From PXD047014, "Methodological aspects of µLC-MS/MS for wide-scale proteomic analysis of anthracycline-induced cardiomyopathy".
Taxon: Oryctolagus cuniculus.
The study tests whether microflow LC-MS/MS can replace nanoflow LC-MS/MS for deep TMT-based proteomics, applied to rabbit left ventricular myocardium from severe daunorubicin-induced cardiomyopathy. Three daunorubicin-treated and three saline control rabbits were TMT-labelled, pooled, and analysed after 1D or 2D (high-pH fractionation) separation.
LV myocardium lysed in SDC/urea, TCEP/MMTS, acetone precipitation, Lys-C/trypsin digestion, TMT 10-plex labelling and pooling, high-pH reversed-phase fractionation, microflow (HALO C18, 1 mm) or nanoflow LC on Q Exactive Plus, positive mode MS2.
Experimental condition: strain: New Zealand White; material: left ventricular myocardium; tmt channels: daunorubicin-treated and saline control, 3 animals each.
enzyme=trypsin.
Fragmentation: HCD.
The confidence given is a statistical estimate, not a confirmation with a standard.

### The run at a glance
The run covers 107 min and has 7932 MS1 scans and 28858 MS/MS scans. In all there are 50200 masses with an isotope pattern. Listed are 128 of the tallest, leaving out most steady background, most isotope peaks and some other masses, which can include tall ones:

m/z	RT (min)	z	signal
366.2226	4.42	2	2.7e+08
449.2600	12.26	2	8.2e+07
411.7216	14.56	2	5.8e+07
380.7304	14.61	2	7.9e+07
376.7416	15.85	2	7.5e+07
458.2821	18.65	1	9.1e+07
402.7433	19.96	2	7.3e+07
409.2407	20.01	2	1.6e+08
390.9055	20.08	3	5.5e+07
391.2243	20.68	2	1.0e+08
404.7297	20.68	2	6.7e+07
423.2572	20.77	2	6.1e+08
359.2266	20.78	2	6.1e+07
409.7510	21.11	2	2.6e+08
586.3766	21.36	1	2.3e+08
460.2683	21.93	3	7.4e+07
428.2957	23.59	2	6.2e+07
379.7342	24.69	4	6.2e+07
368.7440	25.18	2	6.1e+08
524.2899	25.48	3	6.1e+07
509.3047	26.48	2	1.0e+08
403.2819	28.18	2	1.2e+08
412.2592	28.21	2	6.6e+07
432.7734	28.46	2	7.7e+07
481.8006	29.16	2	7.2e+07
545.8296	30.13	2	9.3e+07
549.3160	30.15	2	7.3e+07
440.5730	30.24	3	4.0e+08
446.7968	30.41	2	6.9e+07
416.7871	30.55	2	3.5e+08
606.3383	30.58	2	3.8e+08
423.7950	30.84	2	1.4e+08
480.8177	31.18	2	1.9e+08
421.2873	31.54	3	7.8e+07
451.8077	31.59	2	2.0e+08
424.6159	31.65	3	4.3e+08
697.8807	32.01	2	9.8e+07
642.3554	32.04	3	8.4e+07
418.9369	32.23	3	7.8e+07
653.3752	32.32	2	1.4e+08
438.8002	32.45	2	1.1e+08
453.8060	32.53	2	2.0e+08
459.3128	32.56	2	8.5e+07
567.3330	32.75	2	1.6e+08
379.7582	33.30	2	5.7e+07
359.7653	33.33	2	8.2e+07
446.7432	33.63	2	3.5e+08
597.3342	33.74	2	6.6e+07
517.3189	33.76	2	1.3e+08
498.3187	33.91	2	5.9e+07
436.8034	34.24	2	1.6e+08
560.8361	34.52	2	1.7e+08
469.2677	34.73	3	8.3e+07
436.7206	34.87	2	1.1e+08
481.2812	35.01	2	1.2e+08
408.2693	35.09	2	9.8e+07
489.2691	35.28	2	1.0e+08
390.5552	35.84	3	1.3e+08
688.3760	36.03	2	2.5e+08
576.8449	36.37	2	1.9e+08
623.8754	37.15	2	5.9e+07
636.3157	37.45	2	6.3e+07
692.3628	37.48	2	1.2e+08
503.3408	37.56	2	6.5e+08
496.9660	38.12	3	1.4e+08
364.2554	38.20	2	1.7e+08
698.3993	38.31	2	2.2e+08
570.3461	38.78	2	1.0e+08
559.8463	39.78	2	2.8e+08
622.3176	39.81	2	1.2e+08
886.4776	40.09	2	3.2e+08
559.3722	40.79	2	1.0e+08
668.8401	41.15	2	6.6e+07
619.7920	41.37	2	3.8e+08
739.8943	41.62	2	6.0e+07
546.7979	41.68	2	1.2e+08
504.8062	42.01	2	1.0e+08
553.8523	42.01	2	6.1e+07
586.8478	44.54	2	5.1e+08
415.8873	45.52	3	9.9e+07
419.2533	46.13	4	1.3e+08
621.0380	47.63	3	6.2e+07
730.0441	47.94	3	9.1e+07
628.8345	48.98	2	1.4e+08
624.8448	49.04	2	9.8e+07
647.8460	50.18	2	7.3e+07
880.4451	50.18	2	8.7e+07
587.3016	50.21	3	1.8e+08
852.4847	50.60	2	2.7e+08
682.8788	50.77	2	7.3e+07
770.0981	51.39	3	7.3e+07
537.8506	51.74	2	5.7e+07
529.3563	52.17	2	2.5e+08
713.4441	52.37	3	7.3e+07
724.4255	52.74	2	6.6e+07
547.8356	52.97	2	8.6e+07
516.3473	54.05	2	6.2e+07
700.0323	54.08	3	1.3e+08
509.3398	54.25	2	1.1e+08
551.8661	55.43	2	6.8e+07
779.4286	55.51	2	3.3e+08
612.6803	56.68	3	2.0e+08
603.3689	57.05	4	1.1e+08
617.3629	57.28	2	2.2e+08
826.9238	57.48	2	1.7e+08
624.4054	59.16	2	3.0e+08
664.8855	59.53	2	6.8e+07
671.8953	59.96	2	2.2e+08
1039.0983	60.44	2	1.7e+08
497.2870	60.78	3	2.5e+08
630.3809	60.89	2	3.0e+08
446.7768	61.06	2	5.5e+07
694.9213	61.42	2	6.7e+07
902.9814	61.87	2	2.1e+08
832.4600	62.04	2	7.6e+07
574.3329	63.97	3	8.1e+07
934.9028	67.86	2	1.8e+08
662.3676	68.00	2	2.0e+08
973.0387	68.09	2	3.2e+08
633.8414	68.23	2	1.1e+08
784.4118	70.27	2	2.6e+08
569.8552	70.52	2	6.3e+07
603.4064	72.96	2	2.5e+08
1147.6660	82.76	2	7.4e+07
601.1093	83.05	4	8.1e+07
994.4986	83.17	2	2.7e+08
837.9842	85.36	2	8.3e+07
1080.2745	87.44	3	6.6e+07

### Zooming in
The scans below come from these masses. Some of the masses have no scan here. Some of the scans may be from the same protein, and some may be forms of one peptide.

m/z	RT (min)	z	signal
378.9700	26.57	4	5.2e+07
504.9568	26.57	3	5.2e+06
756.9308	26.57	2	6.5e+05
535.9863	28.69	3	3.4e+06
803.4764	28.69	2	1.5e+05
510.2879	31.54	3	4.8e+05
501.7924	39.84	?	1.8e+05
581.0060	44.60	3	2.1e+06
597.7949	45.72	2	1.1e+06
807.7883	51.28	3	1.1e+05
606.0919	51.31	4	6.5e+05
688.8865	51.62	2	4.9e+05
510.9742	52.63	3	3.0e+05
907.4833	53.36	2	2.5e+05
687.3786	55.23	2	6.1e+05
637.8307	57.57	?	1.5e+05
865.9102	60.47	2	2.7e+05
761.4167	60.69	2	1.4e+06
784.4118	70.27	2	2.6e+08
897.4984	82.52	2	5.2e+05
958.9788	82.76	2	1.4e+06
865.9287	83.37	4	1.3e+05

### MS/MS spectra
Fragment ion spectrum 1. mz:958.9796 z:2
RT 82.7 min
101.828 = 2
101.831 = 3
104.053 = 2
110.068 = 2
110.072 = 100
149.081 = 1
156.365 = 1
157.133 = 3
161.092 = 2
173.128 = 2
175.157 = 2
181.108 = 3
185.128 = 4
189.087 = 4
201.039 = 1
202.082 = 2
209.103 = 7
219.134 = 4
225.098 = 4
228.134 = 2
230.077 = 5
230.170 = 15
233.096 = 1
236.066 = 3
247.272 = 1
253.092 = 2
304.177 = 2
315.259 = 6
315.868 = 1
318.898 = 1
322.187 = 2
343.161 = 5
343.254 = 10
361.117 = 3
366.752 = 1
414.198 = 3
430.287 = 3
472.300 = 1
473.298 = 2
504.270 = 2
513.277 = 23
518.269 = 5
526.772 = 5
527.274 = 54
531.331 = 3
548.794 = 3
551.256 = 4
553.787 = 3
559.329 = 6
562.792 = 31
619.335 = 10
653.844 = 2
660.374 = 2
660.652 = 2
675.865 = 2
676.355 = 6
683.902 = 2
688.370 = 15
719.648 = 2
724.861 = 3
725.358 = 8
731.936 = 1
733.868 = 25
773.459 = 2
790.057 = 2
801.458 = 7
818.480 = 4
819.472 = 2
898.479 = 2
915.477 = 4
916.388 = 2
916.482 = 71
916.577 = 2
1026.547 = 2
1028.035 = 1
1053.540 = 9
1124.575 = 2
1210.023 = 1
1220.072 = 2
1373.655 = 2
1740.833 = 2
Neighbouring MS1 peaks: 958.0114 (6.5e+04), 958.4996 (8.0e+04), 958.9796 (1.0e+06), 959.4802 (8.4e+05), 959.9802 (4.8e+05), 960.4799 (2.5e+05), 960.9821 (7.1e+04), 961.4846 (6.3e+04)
Best candidate: [+229.1629]-ISEELDHALNDMTSI
P(correct): 99%
Annotation: imm. H = 110.072, b6 = 916.482, b7^2 = 527.274, b8^2 = 562.792, b11^2 = 733.868, b4 = 688.370, tag ion = 230.170, b9^2 = 619.335, b1 = 343.254, b7 = 1053.540, b11-NH3^2 = 725.358, b5 = 801.458, internal-HA = 209.103, b3 = 559.329, a1 = 315.259, b10^2 = 676.355, internal-LND = 343.161, internal-ND = 230.077, b7-H2O^2 = 518.269, internal-DH-CO = 225.098, y2 = 219.134, internal-TS = 189.087, internal-AL = 185.128, internal-HA-CO = 181.108, b8-H2O^2 = 553.787, internal-NDM = 361.117, b2 = 430.287, a3 = 531.331, internal-AL-CO = 157.133, b11-H2O^2 = 724.861, internal-ALND = 414.198, b8 = 1124.575, internal-DH = 253.092, internal-TS-CO = 161.092, internal-HAL = 322.187, a5 = 773.459, imm. M = 104.053, a4 = 660.374, internal-LN = 228.134, internal-ND-CO = 202.082, b6-H2O = 898.479, internal-MT = 233.096

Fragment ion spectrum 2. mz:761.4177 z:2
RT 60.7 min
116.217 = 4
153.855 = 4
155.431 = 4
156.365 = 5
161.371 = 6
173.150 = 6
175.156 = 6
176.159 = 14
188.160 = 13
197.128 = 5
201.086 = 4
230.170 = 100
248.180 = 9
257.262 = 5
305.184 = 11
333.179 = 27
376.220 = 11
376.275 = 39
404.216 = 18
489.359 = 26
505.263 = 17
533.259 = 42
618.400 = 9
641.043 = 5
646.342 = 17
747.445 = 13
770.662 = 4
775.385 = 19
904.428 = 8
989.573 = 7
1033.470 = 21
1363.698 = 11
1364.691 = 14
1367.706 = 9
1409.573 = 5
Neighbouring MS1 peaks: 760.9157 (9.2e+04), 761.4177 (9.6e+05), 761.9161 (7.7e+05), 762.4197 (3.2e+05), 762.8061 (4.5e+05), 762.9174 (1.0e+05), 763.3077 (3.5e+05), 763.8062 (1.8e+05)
Best candidate: [+229.1629]-CAELEEELK[+229.1629]
P(correct): 99%
Annotation: tag ion = 230.170, b3 = 533.259, y1 = 376.275, b1 = 333.179, y2 = 489.359, b7 = 1033.470, b5 = 775.385, b2 = 404.216, a3 = 505.263, b4 = 646.342, y4 = 747.445, a2 = 376.220, a1 = 305.184, y3 = 618.400, b6 = 904.428, y6 = 989.573, internal-AE = 201.086

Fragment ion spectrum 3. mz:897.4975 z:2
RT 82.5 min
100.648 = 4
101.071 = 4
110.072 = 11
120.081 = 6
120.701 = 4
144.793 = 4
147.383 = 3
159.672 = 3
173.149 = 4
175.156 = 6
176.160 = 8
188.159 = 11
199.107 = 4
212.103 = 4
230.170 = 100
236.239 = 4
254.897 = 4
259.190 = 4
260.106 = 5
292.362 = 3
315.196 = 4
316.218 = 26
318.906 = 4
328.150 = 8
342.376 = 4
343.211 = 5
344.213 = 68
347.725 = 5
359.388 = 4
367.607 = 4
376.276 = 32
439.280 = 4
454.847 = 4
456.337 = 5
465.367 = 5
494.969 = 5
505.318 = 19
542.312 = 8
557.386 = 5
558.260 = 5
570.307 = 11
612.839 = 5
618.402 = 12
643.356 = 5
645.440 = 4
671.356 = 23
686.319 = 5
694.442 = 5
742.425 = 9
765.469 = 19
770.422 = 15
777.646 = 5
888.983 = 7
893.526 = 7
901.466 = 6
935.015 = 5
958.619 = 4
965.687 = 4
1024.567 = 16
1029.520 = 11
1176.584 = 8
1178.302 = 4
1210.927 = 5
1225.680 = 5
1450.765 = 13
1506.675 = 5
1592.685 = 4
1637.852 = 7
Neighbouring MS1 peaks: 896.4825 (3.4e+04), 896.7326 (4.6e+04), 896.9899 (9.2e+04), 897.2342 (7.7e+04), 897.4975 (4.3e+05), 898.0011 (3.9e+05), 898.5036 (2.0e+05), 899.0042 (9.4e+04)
Best candidate: [+229.1629]-NPETVMQFLEK[+229.1629]
P(correct): 99%
Annotation: tag ion = 230.170, b1 = 344.213, y1 = 376.276, a1 = 316.218, b4 = 671.356, y2 = 505.318, y4 = 765.469, y6 = 1024.567, b5 = 770.422, y10 = 1450.765, y3 = 618.402, b7 = 1029.520, b3 = 570.307, a5 = 742.425, internal-PET = 328.150, a3 = 542.312, b8 = 1176.584, precursor-NH3^2 = 888.983, y5 = 893.526, imm. F = 120.081, b6 = 901.466, internal-MQ = 260.106, internal-PETVMQ = 686.319, a4 = 643.356, internal-PETVM = 558.260, y8^2 = 612.839, imm. Q = 101.071

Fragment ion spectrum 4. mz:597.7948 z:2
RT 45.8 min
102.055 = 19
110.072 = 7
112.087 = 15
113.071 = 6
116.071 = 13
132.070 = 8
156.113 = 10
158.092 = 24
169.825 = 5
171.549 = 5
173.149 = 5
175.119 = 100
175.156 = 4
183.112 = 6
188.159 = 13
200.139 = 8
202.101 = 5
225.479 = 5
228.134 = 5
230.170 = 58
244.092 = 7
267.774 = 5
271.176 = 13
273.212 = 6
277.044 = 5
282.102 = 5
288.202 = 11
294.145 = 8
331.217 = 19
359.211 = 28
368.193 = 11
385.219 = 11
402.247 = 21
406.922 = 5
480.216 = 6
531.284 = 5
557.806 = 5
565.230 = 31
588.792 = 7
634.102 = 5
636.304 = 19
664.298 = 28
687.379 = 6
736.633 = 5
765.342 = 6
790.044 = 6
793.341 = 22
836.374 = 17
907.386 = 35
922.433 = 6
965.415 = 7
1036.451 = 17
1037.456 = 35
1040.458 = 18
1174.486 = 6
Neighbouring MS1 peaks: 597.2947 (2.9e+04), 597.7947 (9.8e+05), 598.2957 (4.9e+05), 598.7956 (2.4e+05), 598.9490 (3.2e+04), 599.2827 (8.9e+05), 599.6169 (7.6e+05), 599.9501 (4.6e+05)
Best candidate: [+229.1629]-EC[+45.9877]GVENIR
P(correct): 99%
Annotation: y1 = 175.119, tag ion = 230.170, b6 = 907.386, b3 = 565.230, b4 = 664.298, b1 = 359.211, y1-NH3 = 158.092, b5 = 793.341, y3 = 402.247, a4 = 636.304, a1 = 331.217, imm. E = 102.055, y7 = 836.374, imm. R-NH3 = 112.087, y2-NH3 = 271.176, y2 = 288.202, y3-NH3 = 385.219, internal-NI-CO = 200.139, internal-EN = 244.092, precursor-H2O^2 = 588.792, y6 = 687.379, a5 = 765.342, a2 = 480.216, y4 = 531.284, internal-NI = 228.134

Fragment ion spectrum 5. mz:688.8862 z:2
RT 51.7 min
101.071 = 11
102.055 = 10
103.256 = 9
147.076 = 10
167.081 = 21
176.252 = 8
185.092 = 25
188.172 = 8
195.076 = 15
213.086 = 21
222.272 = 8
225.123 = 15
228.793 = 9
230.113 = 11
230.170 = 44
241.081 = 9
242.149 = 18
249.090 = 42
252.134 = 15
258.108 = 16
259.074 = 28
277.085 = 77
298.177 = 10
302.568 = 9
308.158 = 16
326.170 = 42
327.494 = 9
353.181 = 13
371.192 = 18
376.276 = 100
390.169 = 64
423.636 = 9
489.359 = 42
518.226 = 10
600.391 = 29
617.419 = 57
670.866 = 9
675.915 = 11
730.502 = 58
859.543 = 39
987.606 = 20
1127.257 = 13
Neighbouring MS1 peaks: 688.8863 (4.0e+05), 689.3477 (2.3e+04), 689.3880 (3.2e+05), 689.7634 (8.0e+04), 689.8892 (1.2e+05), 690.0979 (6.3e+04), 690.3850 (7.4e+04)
Best candidate: M[+15.9949]EIQEIQLK[+229.1629]
P(correct): 70%
Also possible: M[+15.9949]ELQEIQLK[+229.1629] (25%)
I/L variants: identical fragment masses.
Annotation (first sequence): y1 = 376.276, b2 = 277.085, b3 = 390.169, y4 = 730.502, y3 = 617.419, tag ion = 230.170, y2 = 489.359, a2 = 249.090, b3-CH4SO = 326.170, y5 = 859.543, y3-NH3 = 600.391, b2-H2O = 259.074, b2-CH4SO = 213.086, y6 = 987.606, internal-IQ = 242.149, internal-EIQ = 371.192, internal-QE = 258.108, internal-EIQ-H2O = 353.181, imm. Q = 101.071, internal-QE-CO = 230.113, imm. E = 102.055, b4 = 518.226

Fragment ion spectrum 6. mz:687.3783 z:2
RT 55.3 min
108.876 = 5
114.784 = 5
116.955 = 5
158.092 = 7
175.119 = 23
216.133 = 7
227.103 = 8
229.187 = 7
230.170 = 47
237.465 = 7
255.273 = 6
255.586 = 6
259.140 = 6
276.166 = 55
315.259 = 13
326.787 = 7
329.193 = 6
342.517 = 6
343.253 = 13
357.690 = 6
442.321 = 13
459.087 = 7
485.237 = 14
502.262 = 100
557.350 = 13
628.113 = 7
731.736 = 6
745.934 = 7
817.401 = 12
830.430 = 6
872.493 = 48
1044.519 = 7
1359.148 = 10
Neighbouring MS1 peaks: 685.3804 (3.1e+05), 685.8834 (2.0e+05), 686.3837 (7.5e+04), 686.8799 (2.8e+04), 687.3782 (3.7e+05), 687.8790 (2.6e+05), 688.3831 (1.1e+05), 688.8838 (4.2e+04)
Best candidate: [+229.1629]-LVDSLDPETR
P(correct): 99%
Annotation: y4 = 502.262, y2 = 276.166, b6 = 872.493, tag ion = 230.170, y1 = 175.119, y4-NH3 = 485.237, a1 = 315.259, b3 = 557.350, b2 = 442.321, b1 = 343.253, y7 = 817.401, internal-PE = 227.103, y1-NH3 = 158.092, y2-NH3 = 259.140

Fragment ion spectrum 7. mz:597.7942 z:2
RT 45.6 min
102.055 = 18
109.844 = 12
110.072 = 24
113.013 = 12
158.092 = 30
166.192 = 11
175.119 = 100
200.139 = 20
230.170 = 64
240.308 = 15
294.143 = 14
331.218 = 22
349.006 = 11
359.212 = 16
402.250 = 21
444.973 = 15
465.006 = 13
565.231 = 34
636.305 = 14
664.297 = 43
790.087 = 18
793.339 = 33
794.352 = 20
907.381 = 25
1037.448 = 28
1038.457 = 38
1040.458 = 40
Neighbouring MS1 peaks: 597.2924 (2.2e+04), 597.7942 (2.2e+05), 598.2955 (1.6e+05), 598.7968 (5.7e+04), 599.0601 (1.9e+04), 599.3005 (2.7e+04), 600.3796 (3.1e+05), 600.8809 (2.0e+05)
The same precursor as scan 4 and at about the same time. Shared peaks include scan 4's b1, b3, b4, b5, b6, y1 and y3.
Best candidate: [+229.1629]-EC[+45.9877]GVENIR
P(correct): 98%
Annotation: y1 = 175.119, tag ion = 230.170, b4 = 664.297, b3 = 565.231, b5 = 793.339, y1-NH3 = 158.092, b6 = 907.381, a1 = 331.218, y3 = 402.250, imm. E = 102.055, b1 = 359.212, a4 = 636.305

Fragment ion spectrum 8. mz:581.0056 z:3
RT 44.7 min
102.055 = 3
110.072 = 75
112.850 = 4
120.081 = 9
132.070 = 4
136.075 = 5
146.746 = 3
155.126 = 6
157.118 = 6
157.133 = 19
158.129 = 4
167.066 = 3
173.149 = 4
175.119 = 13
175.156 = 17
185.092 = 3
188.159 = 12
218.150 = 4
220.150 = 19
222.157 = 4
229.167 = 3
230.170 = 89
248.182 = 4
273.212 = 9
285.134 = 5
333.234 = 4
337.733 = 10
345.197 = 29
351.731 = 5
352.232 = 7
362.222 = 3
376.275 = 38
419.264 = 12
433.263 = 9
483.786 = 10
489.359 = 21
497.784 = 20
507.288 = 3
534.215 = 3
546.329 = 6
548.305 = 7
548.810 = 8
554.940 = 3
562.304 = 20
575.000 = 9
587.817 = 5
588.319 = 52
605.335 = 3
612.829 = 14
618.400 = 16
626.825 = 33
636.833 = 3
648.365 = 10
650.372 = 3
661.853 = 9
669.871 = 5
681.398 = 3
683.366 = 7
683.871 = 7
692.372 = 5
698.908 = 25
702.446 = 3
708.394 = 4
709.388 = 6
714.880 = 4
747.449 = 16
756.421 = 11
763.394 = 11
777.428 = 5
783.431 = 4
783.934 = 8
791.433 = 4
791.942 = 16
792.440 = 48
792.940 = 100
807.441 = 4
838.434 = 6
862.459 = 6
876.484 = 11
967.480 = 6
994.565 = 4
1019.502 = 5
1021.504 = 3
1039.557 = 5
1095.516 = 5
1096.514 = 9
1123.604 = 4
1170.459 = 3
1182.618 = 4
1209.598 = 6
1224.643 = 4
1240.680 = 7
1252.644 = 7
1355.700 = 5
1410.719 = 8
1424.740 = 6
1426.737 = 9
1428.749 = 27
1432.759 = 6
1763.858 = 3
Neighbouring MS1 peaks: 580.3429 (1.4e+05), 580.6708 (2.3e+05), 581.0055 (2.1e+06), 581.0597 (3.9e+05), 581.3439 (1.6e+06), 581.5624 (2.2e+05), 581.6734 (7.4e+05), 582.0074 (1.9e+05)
Best candidate: [+229.1629]-DK[+229.1629]YEEEIK[+229.1629]
P(correct): 99%
Annotation: tag ion = 230.170, y1 = 376.275, b6^2 = 626.825, b1 = 345.197, y7^2 = 698.908, y2 = 489.359, b4^2 = 497.784, b5^2 = 562.304, y3 = 618.400, y4 = 747.449, y5 = 876.484, b3^2 = 433.263, precursor-H2O^3 = 575.000, b6 = 1252.644, b7^2 iso1 = 683.871, b7^2 = 683.366, b2^2 = 351.731, imm. Y = 136.075, y6 = 1039.557, b5 = 1123.604, a6 = 1224.643, b4 = 994.565, imm. E = 102.055, b2 = 702.446, internal-K[+229.1629]YE = 650.372

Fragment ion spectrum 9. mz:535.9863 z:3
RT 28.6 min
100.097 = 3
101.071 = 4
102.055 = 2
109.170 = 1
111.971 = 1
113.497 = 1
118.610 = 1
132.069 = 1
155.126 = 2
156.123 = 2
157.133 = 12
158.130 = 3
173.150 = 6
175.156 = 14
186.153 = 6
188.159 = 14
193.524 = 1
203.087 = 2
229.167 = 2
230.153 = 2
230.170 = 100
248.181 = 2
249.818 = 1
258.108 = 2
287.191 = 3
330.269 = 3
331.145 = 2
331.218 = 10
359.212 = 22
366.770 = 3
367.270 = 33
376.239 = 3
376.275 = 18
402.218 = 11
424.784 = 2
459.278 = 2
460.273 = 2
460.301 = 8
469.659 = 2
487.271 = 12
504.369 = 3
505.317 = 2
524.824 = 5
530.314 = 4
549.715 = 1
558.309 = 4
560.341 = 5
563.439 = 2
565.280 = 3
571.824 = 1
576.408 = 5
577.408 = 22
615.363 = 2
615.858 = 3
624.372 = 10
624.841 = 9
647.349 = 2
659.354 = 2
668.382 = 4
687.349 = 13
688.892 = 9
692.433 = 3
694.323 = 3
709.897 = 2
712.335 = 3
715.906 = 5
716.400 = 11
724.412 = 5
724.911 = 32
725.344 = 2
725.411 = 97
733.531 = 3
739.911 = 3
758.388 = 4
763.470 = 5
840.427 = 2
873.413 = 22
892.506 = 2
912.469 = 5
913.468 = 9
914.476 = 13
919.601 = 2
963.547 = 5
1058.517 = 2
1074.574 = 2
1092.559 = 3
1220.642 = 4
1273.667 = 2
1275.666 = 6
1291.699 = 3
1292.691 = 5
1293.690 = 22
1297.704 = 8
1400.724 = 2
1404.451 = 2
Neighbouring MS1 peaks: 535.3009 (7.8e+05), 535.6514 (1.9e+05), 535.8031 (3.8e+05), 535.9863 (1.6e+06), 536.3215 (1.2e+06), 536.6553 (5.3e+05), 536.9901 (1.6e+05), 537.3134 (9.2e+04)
Best candidate: [+229.1629]-EQAEADK[+229.1629]K[+229.1629]
P(correct): 99%
Annotation: tag ion = 230.170, y2^2 = 367.270, b1 = 359.212, b6 = 873.413, y1 = 376.275, b4 = 687.349, b2 = 487.271, a1 = 331.218, y7^2 = 624.372, y4^2 = 460.301, y5^2 = 524.824, y6^2 = 560.341, b3 = 558.309, imm. Q = 101.071, b5 = 758.388, precursor-NH3^3 = 530.314, y7-NH3^2 = 615.858, y2 = 733.531, y7-H2O^2 = 615.363, y3^2 = 424.784, a4 = 659.354, imm. E = 102.055, a2 = 459.278, y4 = 919.601

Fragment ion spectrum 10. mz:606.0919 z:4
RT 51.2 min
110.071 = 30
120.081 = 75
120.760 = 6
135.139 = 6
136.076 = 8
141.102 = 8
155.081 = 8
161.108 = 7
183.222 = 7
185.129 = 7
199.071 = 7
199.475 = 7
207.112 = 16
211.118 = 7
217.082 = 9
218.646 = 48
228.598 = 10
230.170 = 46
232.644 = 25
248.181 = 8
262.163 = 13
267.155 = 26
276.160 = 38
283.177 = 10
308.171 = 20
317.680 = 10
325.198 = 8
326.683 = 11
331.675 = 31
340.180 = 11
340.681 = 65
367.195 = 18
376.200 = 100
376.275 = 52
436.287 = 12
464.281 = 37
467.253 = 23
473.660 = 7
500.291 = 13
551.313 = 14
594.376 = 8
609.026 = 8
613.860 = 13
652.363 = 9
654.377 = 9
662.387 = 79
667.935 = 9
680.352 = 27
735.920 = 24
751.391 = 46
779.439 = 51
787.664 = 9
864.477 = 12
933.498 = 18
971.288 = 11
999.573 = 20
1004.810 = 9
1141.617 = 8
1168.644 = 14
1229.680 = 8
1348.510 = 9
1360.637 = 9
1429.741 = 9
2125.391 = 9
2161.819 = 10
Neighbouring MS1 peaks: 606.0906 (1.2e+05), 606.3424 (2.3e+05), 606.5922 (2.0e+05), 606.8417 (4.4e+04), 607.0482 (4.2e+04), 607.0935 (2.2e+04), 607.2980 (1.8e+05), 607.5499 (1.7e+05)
Best candidate: [+229.1629]-PHSEALSFPARPGGQGNIK[+229.1629]
P(correct): 99%
Annotation: b5^2 = 376.200, y11^2 = 662.387, imm. F = 120.081, b4^2 = 340.681, y1 = 376.275, y13^2 = 779.439, b5 = 751.391, tag ion = 230.170, b3^2 = 276.160, b2 = 464.281, b4-H2O^2 = 331.675, imm. H = 110.071, b4 = 680.352, b3-H2O^2 = 267.155, b2^2 = 232.644, y12^2 = 735.920, b7-H2O^2 = 467.253, y8 = 999.573, b7-H2O = 933.498, b5-H2O^2 = 367.195, b3 = 551.313, y10^2 = 613.860, y8^2 = 500.291, b6 = 864.477, a2 = 436.287, a4 = 652.363, internal-SE = 217.082, internal-PAR = 325.198, internal-PG = 155.081, internal-AL = 185.129, internal-SE-H2O = 199.071

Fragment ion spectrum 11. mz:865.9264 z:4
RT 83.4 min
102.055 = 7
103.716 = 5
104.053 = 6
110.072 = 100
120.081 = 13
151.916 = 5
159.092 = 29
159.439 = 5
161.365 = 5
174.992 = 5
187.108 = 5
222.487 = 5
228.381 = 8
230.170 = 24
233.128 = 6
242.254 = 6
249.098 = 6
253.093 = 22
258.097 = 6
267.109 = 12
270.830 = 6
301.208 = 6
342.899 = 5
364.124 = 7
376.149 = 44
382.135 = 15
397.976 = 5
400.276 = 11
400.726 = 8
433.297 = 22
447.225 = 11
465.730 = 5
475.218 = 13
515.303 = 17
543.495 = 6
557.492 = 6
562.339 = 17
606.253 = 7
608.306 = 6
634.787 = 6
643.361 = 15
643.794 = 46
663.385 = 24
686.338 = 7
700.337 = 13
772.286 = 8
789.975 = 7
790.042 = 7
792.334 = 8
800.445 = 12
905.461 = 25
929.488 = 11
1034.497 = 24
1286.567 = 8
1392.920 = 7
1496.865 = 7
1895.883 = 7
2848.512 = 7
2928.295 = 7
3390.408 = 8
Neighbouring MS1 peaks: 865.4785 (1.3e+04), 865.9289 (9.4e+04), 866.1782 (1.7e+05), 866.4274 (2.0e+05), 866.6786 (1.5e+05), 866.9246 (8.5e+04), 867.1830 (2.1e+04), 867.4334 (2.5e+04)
Best candidate: [+229.1629]-AVDAGFDEHDIPYDVMWLDIEHTEGK[+229.1629]
P(correct): 99%
Annotation: imm. H = 110.072, b10^2 = 643.794, internal-PYD = 376.149, imm. W = 159.092, b7 = 905.461, tag ion = 230.170, y4 = 663.385, b8 = 1034.497, y2 = 433.297, internal-HD = 253.093, b3 = 515.303, y3 = 562.339, b5 = 643.361, internal-DEH = 382.135, internal-PYDV = 475.218, imm. F = 120.081, b11^2 = 700.337, y5 = 800.445, internal-EH = 267.109, y6 = 929.488, b2 = 400.276, y5^2 = 400.726, internal-PYDVMW = 792.334, internal-DEH-H2O = 364.124, imm. E = 102.055, b1 = 301.208, internal-EH-H2O = 249.098, imm. M = 104.053, b10-H2O^2 = 634.787

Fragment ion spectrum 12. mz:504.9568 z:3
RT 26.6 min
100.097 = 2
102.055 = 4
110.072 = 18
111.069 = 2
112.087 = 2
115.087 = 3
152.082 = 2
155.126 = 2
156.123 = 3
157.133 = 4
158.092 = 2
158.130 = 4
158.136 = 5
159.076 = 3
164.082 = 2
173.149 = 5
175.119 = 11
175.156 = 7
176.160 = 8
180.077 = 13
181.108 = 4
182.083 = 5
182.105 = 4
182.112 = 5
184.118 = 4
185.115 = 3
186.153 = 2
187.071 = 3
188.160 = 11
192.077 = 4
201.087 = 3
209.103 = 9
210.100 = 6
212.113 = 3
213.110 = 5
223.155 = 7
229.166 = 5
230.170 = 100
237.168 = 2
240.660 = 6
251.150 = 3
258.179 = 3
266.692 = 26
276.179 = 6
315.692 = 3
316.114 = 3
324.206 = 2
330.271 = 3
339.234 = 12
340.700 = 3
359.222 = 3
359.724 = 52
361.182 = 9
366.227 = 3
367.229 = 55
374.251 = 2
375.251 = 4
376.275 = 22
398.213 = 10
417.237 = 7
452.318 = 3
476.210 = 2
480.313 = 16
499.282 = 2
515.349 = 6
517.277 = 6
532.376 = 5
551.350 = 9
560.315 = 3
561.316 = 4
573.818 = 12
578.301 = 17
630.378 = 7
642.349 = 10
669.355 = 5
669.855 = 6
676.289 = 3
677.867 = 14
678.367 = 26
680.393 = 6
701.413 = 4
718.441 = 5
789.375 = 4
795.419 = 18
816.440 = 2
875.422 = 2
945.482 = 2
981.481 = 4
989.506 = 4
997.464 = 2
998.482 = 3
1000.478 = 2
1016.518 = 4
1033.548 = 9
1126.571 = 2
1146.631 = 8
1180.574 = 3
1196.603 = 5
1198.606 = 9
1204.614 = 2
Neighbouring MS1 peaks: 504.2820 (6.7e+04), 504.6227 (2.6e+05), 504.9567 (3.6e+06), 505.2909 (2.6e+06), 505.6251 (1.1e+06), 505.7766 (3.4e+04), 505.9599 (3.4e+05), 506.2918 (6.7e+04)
Best candidate: [+229.1629]-HIAEDADRK[+229.1629]
P(correct): 99%
Annotation: tag ion = 230.170, b1 = 367.229, y4^2 = 359.724, y2^2 = 266.692, y1 = 376.275, b5 = 795.419, imm. H = 110.072, b2 = 480.313, a1 = 339.234, y8^2 = 573.818, b5^2 = 398.213, y7 = 1033.548, b3 = 551.350, y8 = 1146.631, y3-NH3 = 630.378, y5^2 = 417.237, y2-NH3 = 515.349, b4 = 680.393, b3^2 = 276.179, b2^2 = 240.660, y7^2 = 517.277, y4 = 718.441, y2 = 532.376, b1^2 = 184.118, y7-NH3 = 1016.518, b7 = 981.481, y4-NH3 = 701.413, imm. E = 102.055, b4^2 = 340.700, internal-DA = 187.071, a2 = 452.318, internal-AE = 201.087, internal-DA-CO = 159.076, internal-AED = 316.114, y3-NH3^2 = 315.692, y2-NH3^2 = 258.179, y5-NH3 = 816.440, imm. R-NH3 = 112.087, precursor-NH3^3 = 499.282, y3^2 = 324.206, y6-NH3 = 945.482

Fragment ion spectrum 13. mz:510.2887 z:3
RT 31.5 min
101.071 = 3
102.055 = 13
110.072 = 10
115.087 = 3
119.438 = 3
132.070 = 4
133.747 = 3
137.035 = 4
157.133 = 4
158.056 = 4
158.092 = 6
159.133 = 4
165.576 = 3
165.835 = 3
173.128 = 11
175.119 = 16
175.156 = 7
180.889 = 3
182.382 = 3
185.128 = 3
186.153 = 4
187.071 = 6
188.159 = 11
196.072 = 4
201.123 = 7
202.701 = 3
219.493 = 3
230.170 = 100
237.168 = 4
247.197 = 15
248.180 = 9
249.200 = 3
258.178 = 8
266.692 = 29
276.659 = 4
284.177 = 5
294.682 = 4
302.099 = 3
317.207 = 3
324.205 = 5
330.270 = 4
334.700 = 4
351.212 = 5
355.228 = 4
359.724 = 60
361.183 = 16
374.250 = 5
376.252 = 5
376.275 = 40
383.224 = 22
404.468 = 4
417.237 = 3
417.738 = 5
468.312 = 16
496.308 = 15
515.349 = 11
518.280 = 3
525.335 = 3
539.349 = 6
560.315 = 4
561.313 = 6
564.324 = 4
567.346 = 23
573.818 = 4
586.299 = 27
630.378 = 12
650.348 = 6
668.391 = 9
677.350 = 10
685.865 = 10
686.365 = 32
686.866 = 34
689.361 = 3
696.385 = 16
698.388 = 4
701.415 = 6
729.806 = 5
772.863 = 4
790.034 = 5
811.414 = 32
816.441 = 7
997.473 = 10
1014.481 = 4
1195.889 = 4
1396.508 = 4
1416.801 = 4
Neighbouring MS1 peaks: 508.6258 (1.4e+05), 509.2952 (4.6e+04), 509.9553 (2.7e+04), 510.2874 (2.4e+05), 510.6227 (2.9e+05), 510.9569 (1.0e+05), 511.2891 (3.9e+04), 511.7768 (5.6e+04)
Relative to scan 12, the neutral mass is about 16.00 Da heavier. The peaks in common include that scan's y1, y2^2, y3^2, y4^2, y5^2 and y8^2. Moved by the same mass, divided by the ion's charge: scan 12's b1 to 383.224, b2 to 496.308, b3 to 567.346, b3^2 to 284.177, b4 to 696.385.
Best candidate: [+229.1629]-H[+15.9949]IAEDADRK[+229.1629]
P(correct): 90%
Annotation: tag ion = 230.170, y4^2 = 359.724, y1 = 376.275, b5 = 811.414, y2^2 = 266.692, b3 = 567.346, b1 = 383.224, b4 = 696.385, a2 = 468.312, b2 = 496.308, imm. E = 102.055, y3-NH3 = 630.378, y2-NH3 = 515.349, imm. H = 110.072, b7 = 997.473, a4 = 668.391, y2-NH3^2 = 258.178, y5-NH3 = 816.441, internal-DA = 187.071, a3 = 539.349, y4-NH3 = 701.415, b3^2 = 284.177, y3^2 = 324.205, y4-NH3^2 = 351.212, y8^2 = 573.818, a1 = 355.228, internal-IA-CO = 157.133, y5^2 = 417.237, internal-IA = 185.128, internal-DAD = 302.099

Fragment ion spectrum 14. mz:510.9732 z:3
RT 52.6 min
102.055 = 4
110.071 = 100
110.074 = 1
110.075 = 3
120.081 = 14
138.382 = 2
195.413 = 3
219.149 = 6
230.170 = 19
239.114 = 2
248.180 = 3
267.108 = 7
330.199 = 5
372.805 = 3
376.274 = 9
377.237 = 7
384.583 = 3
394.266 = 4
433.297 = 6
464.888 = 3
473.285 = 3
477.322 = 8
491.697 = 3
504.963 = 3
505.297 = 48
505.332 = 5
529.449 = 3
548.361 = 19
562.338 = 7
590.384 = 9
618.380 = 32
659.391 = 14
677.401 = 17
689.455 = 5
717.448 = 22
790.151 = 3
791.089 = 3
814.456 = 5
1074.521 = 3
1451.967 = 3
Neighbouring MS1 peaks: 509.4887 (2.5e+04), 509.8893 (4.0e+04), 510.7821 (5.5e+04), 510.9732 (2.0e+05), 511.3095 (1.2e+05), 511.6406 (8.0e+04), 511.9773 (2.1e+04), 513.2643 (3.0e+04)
Best candidate: [+229.1629]-FQIVHEATK[+229.1629]
P(correct): 99%
Annotation: imm. H = 110.071, b2 = 505.297, b3 = 618.380, b4 = 717.448, y3 = 548.361, tag ion = 230.170, y4 = 677.401, imm. F = 120.081, y4-H2O = 659.391, a3 = 590.384, y1 = 376.274, y2 = 477.322, b1 = 377.237, internal-HE = 267.108, y5 = 814.456, y4-H2O^2 = 330.199, a4 = 689.455, imm. E = 102.055, precursor-H2O^3 = 504.963, internal-HE-CO = 239.114

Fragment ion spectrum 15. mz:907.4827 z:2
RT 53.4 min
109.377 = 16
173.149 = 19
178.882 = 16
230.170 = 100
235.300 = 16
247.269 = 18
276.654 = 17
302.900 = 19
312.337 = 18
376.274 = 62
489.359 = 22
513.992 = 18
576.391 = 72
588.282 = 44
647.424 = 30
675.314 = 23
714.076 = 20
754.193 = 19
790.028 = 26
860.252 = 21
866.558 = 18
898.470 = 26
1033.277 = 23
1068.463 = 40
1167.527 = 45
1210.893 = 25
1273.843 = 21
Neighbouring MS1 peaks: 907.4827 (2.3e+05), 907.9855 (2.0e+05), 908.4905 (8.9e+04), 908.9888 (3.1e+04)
Best candidate: [+229.1629]-DQDSYTEVASIK[+229.1629]
P(correct): 98%
Annotation: tag ion = 230.170, y3 = 576.391, y1 = 376.274, b8 = 1167.527, b3 = 588.282, b7 = 1068.463, y4 = 647.424, precursor-H2O^2 = 898.470, b4 = 675.314, y2 = 489.359

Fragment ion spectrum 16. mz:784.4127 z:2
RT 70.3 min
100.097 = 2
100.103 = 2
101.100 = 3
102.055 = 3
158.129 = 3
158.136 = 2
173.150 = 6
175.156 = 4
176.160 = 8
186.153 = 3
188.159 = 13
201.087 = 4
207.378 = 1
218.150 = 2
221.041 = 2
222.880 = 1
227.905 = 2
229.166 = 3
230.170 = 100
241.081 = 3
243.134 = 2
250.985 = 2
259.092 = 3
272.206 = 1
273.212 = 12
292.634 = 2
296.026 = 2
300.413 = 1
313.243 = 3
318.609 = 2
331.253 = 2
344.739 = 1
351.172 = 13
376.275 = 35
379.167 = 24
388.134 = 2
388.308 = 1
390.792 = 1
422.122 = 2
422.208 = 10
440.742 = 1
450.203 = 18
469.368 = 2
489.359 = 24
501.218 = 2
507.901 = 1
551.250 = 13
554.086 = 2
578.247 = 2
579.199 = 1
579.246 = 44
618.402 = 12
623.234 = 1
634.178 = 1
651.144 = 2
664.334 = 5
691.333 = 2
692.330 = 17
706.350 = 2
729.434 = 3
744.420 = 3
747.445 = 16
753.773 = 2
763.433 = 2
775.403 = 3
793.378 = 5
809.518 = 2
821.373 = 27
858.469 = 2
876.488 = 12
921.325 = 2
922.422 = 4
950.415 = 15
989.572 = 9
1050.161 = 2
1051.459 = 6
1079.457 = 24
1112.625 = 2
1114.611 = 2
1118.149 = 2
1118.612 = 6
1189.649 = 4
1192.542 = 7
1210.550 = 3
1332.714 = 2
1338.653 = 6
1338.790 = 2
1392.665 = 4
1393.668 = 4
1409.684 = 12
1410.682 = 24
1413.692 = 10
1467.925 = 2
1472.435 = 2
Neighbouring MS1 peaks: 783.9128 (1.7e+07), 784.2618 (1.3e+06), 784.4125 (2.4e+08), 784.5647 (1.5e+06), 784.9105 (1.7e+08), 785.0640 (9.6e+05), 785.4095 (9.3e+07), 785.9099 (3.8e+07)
Relative to scan 2, the neutral mass is about 45.99 Da heavier. Shared peaks include that scan's y1, y2, y3, y4 and y6. Shifted by that mass: scan 2's b1 to 379.167, b2 to 450.203, b3 to 579.246, b4 to 692.330, b5 to 821.373.
Best candidate: [+229.1629]-C[+45.9877]AELEEELK[+229.1629]
P(correct): 99%
Annotation: tag ion = 230.170, b3 = 579.246, y1 = 376.275, b5 = 821.373, y2 = 489.359, b1 = 379.167, b7 = 1079.457, b2 = 450.203, b4 = 692.330, y4 = 747.445, b6 = 950.415, a3 = 551.250, a1 = 351.172, y5 = 876.488, y3 = 618.402, a2 = 422.208, y6 = 989.572, b8 = 1192.542, y7 = 1118.612, a7 = 1051.459, a5 = 793.378, a4 = 664.334, a6 = 922.422, y8 = 1189.649, internal-AE = 201.087, imm. E = 102.055, internal-EE = 259.092, precursor-H2O^2 = 775.403, internal-EE-H2O = 241.081, y4-H2O = 729.434, internal-EL = 243.134, internal-EEE = 388.134, internal-ELEE = 501.218, y5-H2O = 858.469

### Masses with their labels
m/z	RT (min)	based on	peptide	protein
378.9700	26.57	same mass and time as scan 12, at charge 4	[+229.1629]-HIAEDADRK[+229.1629]	TPM1
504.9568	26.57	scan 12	[+229.1629]-HIAEDADRK[+229.1629]	TPM1
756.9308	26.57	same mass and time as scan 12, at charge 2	[+229.1629]-HIAEDADRK[+229.1629]	TPM1
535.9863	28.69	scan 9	[+229.1629]-EQAEADK[+229.1629]K[+229.1629]	TPM1 (or a close relative)
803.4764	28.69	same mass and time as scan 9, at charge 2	[+229.1629]-EQAEADK[+229.1629]K[+229.1629]	TPM1 (or a close relative)
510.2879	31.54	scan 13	[+229.1629]-H[+15.9949]IAEDADRK[+229.1629]	TPM1
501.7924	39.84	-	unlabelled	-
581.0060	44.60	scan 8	[+229.1629]-DK[+229.1629]YEEEIK[+229.1629]	TPM1 (or a close relative)
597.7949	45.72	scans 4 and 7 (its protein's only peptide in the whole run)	[+229.1629]-EC[+45.9877]GVENIR	FECH (rests on one peptide)
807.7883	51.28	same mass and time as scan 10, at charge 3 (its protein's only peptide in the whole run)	[+229.1629]-PHSEALSFPARPGGQGNIK[+229.1629]	HSPB7 (rests on one peptide)
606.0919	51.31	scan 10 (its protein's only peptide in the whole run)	[+229.1629]-PHSEALSFPARPGGQGNIK[+229.1629]	HSPB7 (rests on one peptide)
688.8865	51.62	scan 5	M[+15.9949]EIQEIQLK[+229.1629] (I or L uncertain)	TPM1
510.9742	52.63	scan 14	[+229.1629]-FQIVHEATK[+229.1629]	GANC
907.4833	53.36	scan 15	[+229.1629]-DQDSYTEVASIK[+229.1629]	m6p/igf2r
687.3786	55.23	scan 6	[+229.1629]-LVDSLDPETR	MIPEP
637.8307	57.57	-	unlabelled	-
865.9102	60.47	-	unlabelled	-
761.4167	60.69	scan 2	[+229.1629]-CAELEEELK[+229.1629]	TPM1
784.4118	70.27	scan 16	[+229.1629]-C[+45.9877]AELEEELK[+229.1629]	TPM1
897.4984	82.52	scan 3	[+229.1629]-NPETVMQFLEK[+229.1629]	MIPEP
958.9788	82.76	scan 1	[+229.1629]-ISEELDHALNDMTSI	TPM1
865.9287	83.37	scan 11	[+229.1629]-AVDAGFDEHDIPYDVMWLDIEHTEGK[+229.1629]	GANC

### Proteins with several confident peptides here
- Scans 1, 2, 5, 8, 9, 12, 13 and 16: 6 peptides of Tropomyosin alpha-1 chain (TPM1, P58772). These scans cover residues 23-30, 141-149, 153-161, 190-198, 219-226 and 270-284 of its 284 residues. 2 of the peptides could also come from a close relative.
- Scans 3 and 6: 2 peptides of Mitochondrial intermediate peptidase (MIPEP, G1TTM6). These scans cover residues 171-180 and 313-323 of its 713 residues.
- Scans 11 and 14: 2 peptides of Glucosidase alpha, neutral C (GANC, G1T0T2). These scans cover residues 59-67 and 379-404 of its 913 residues.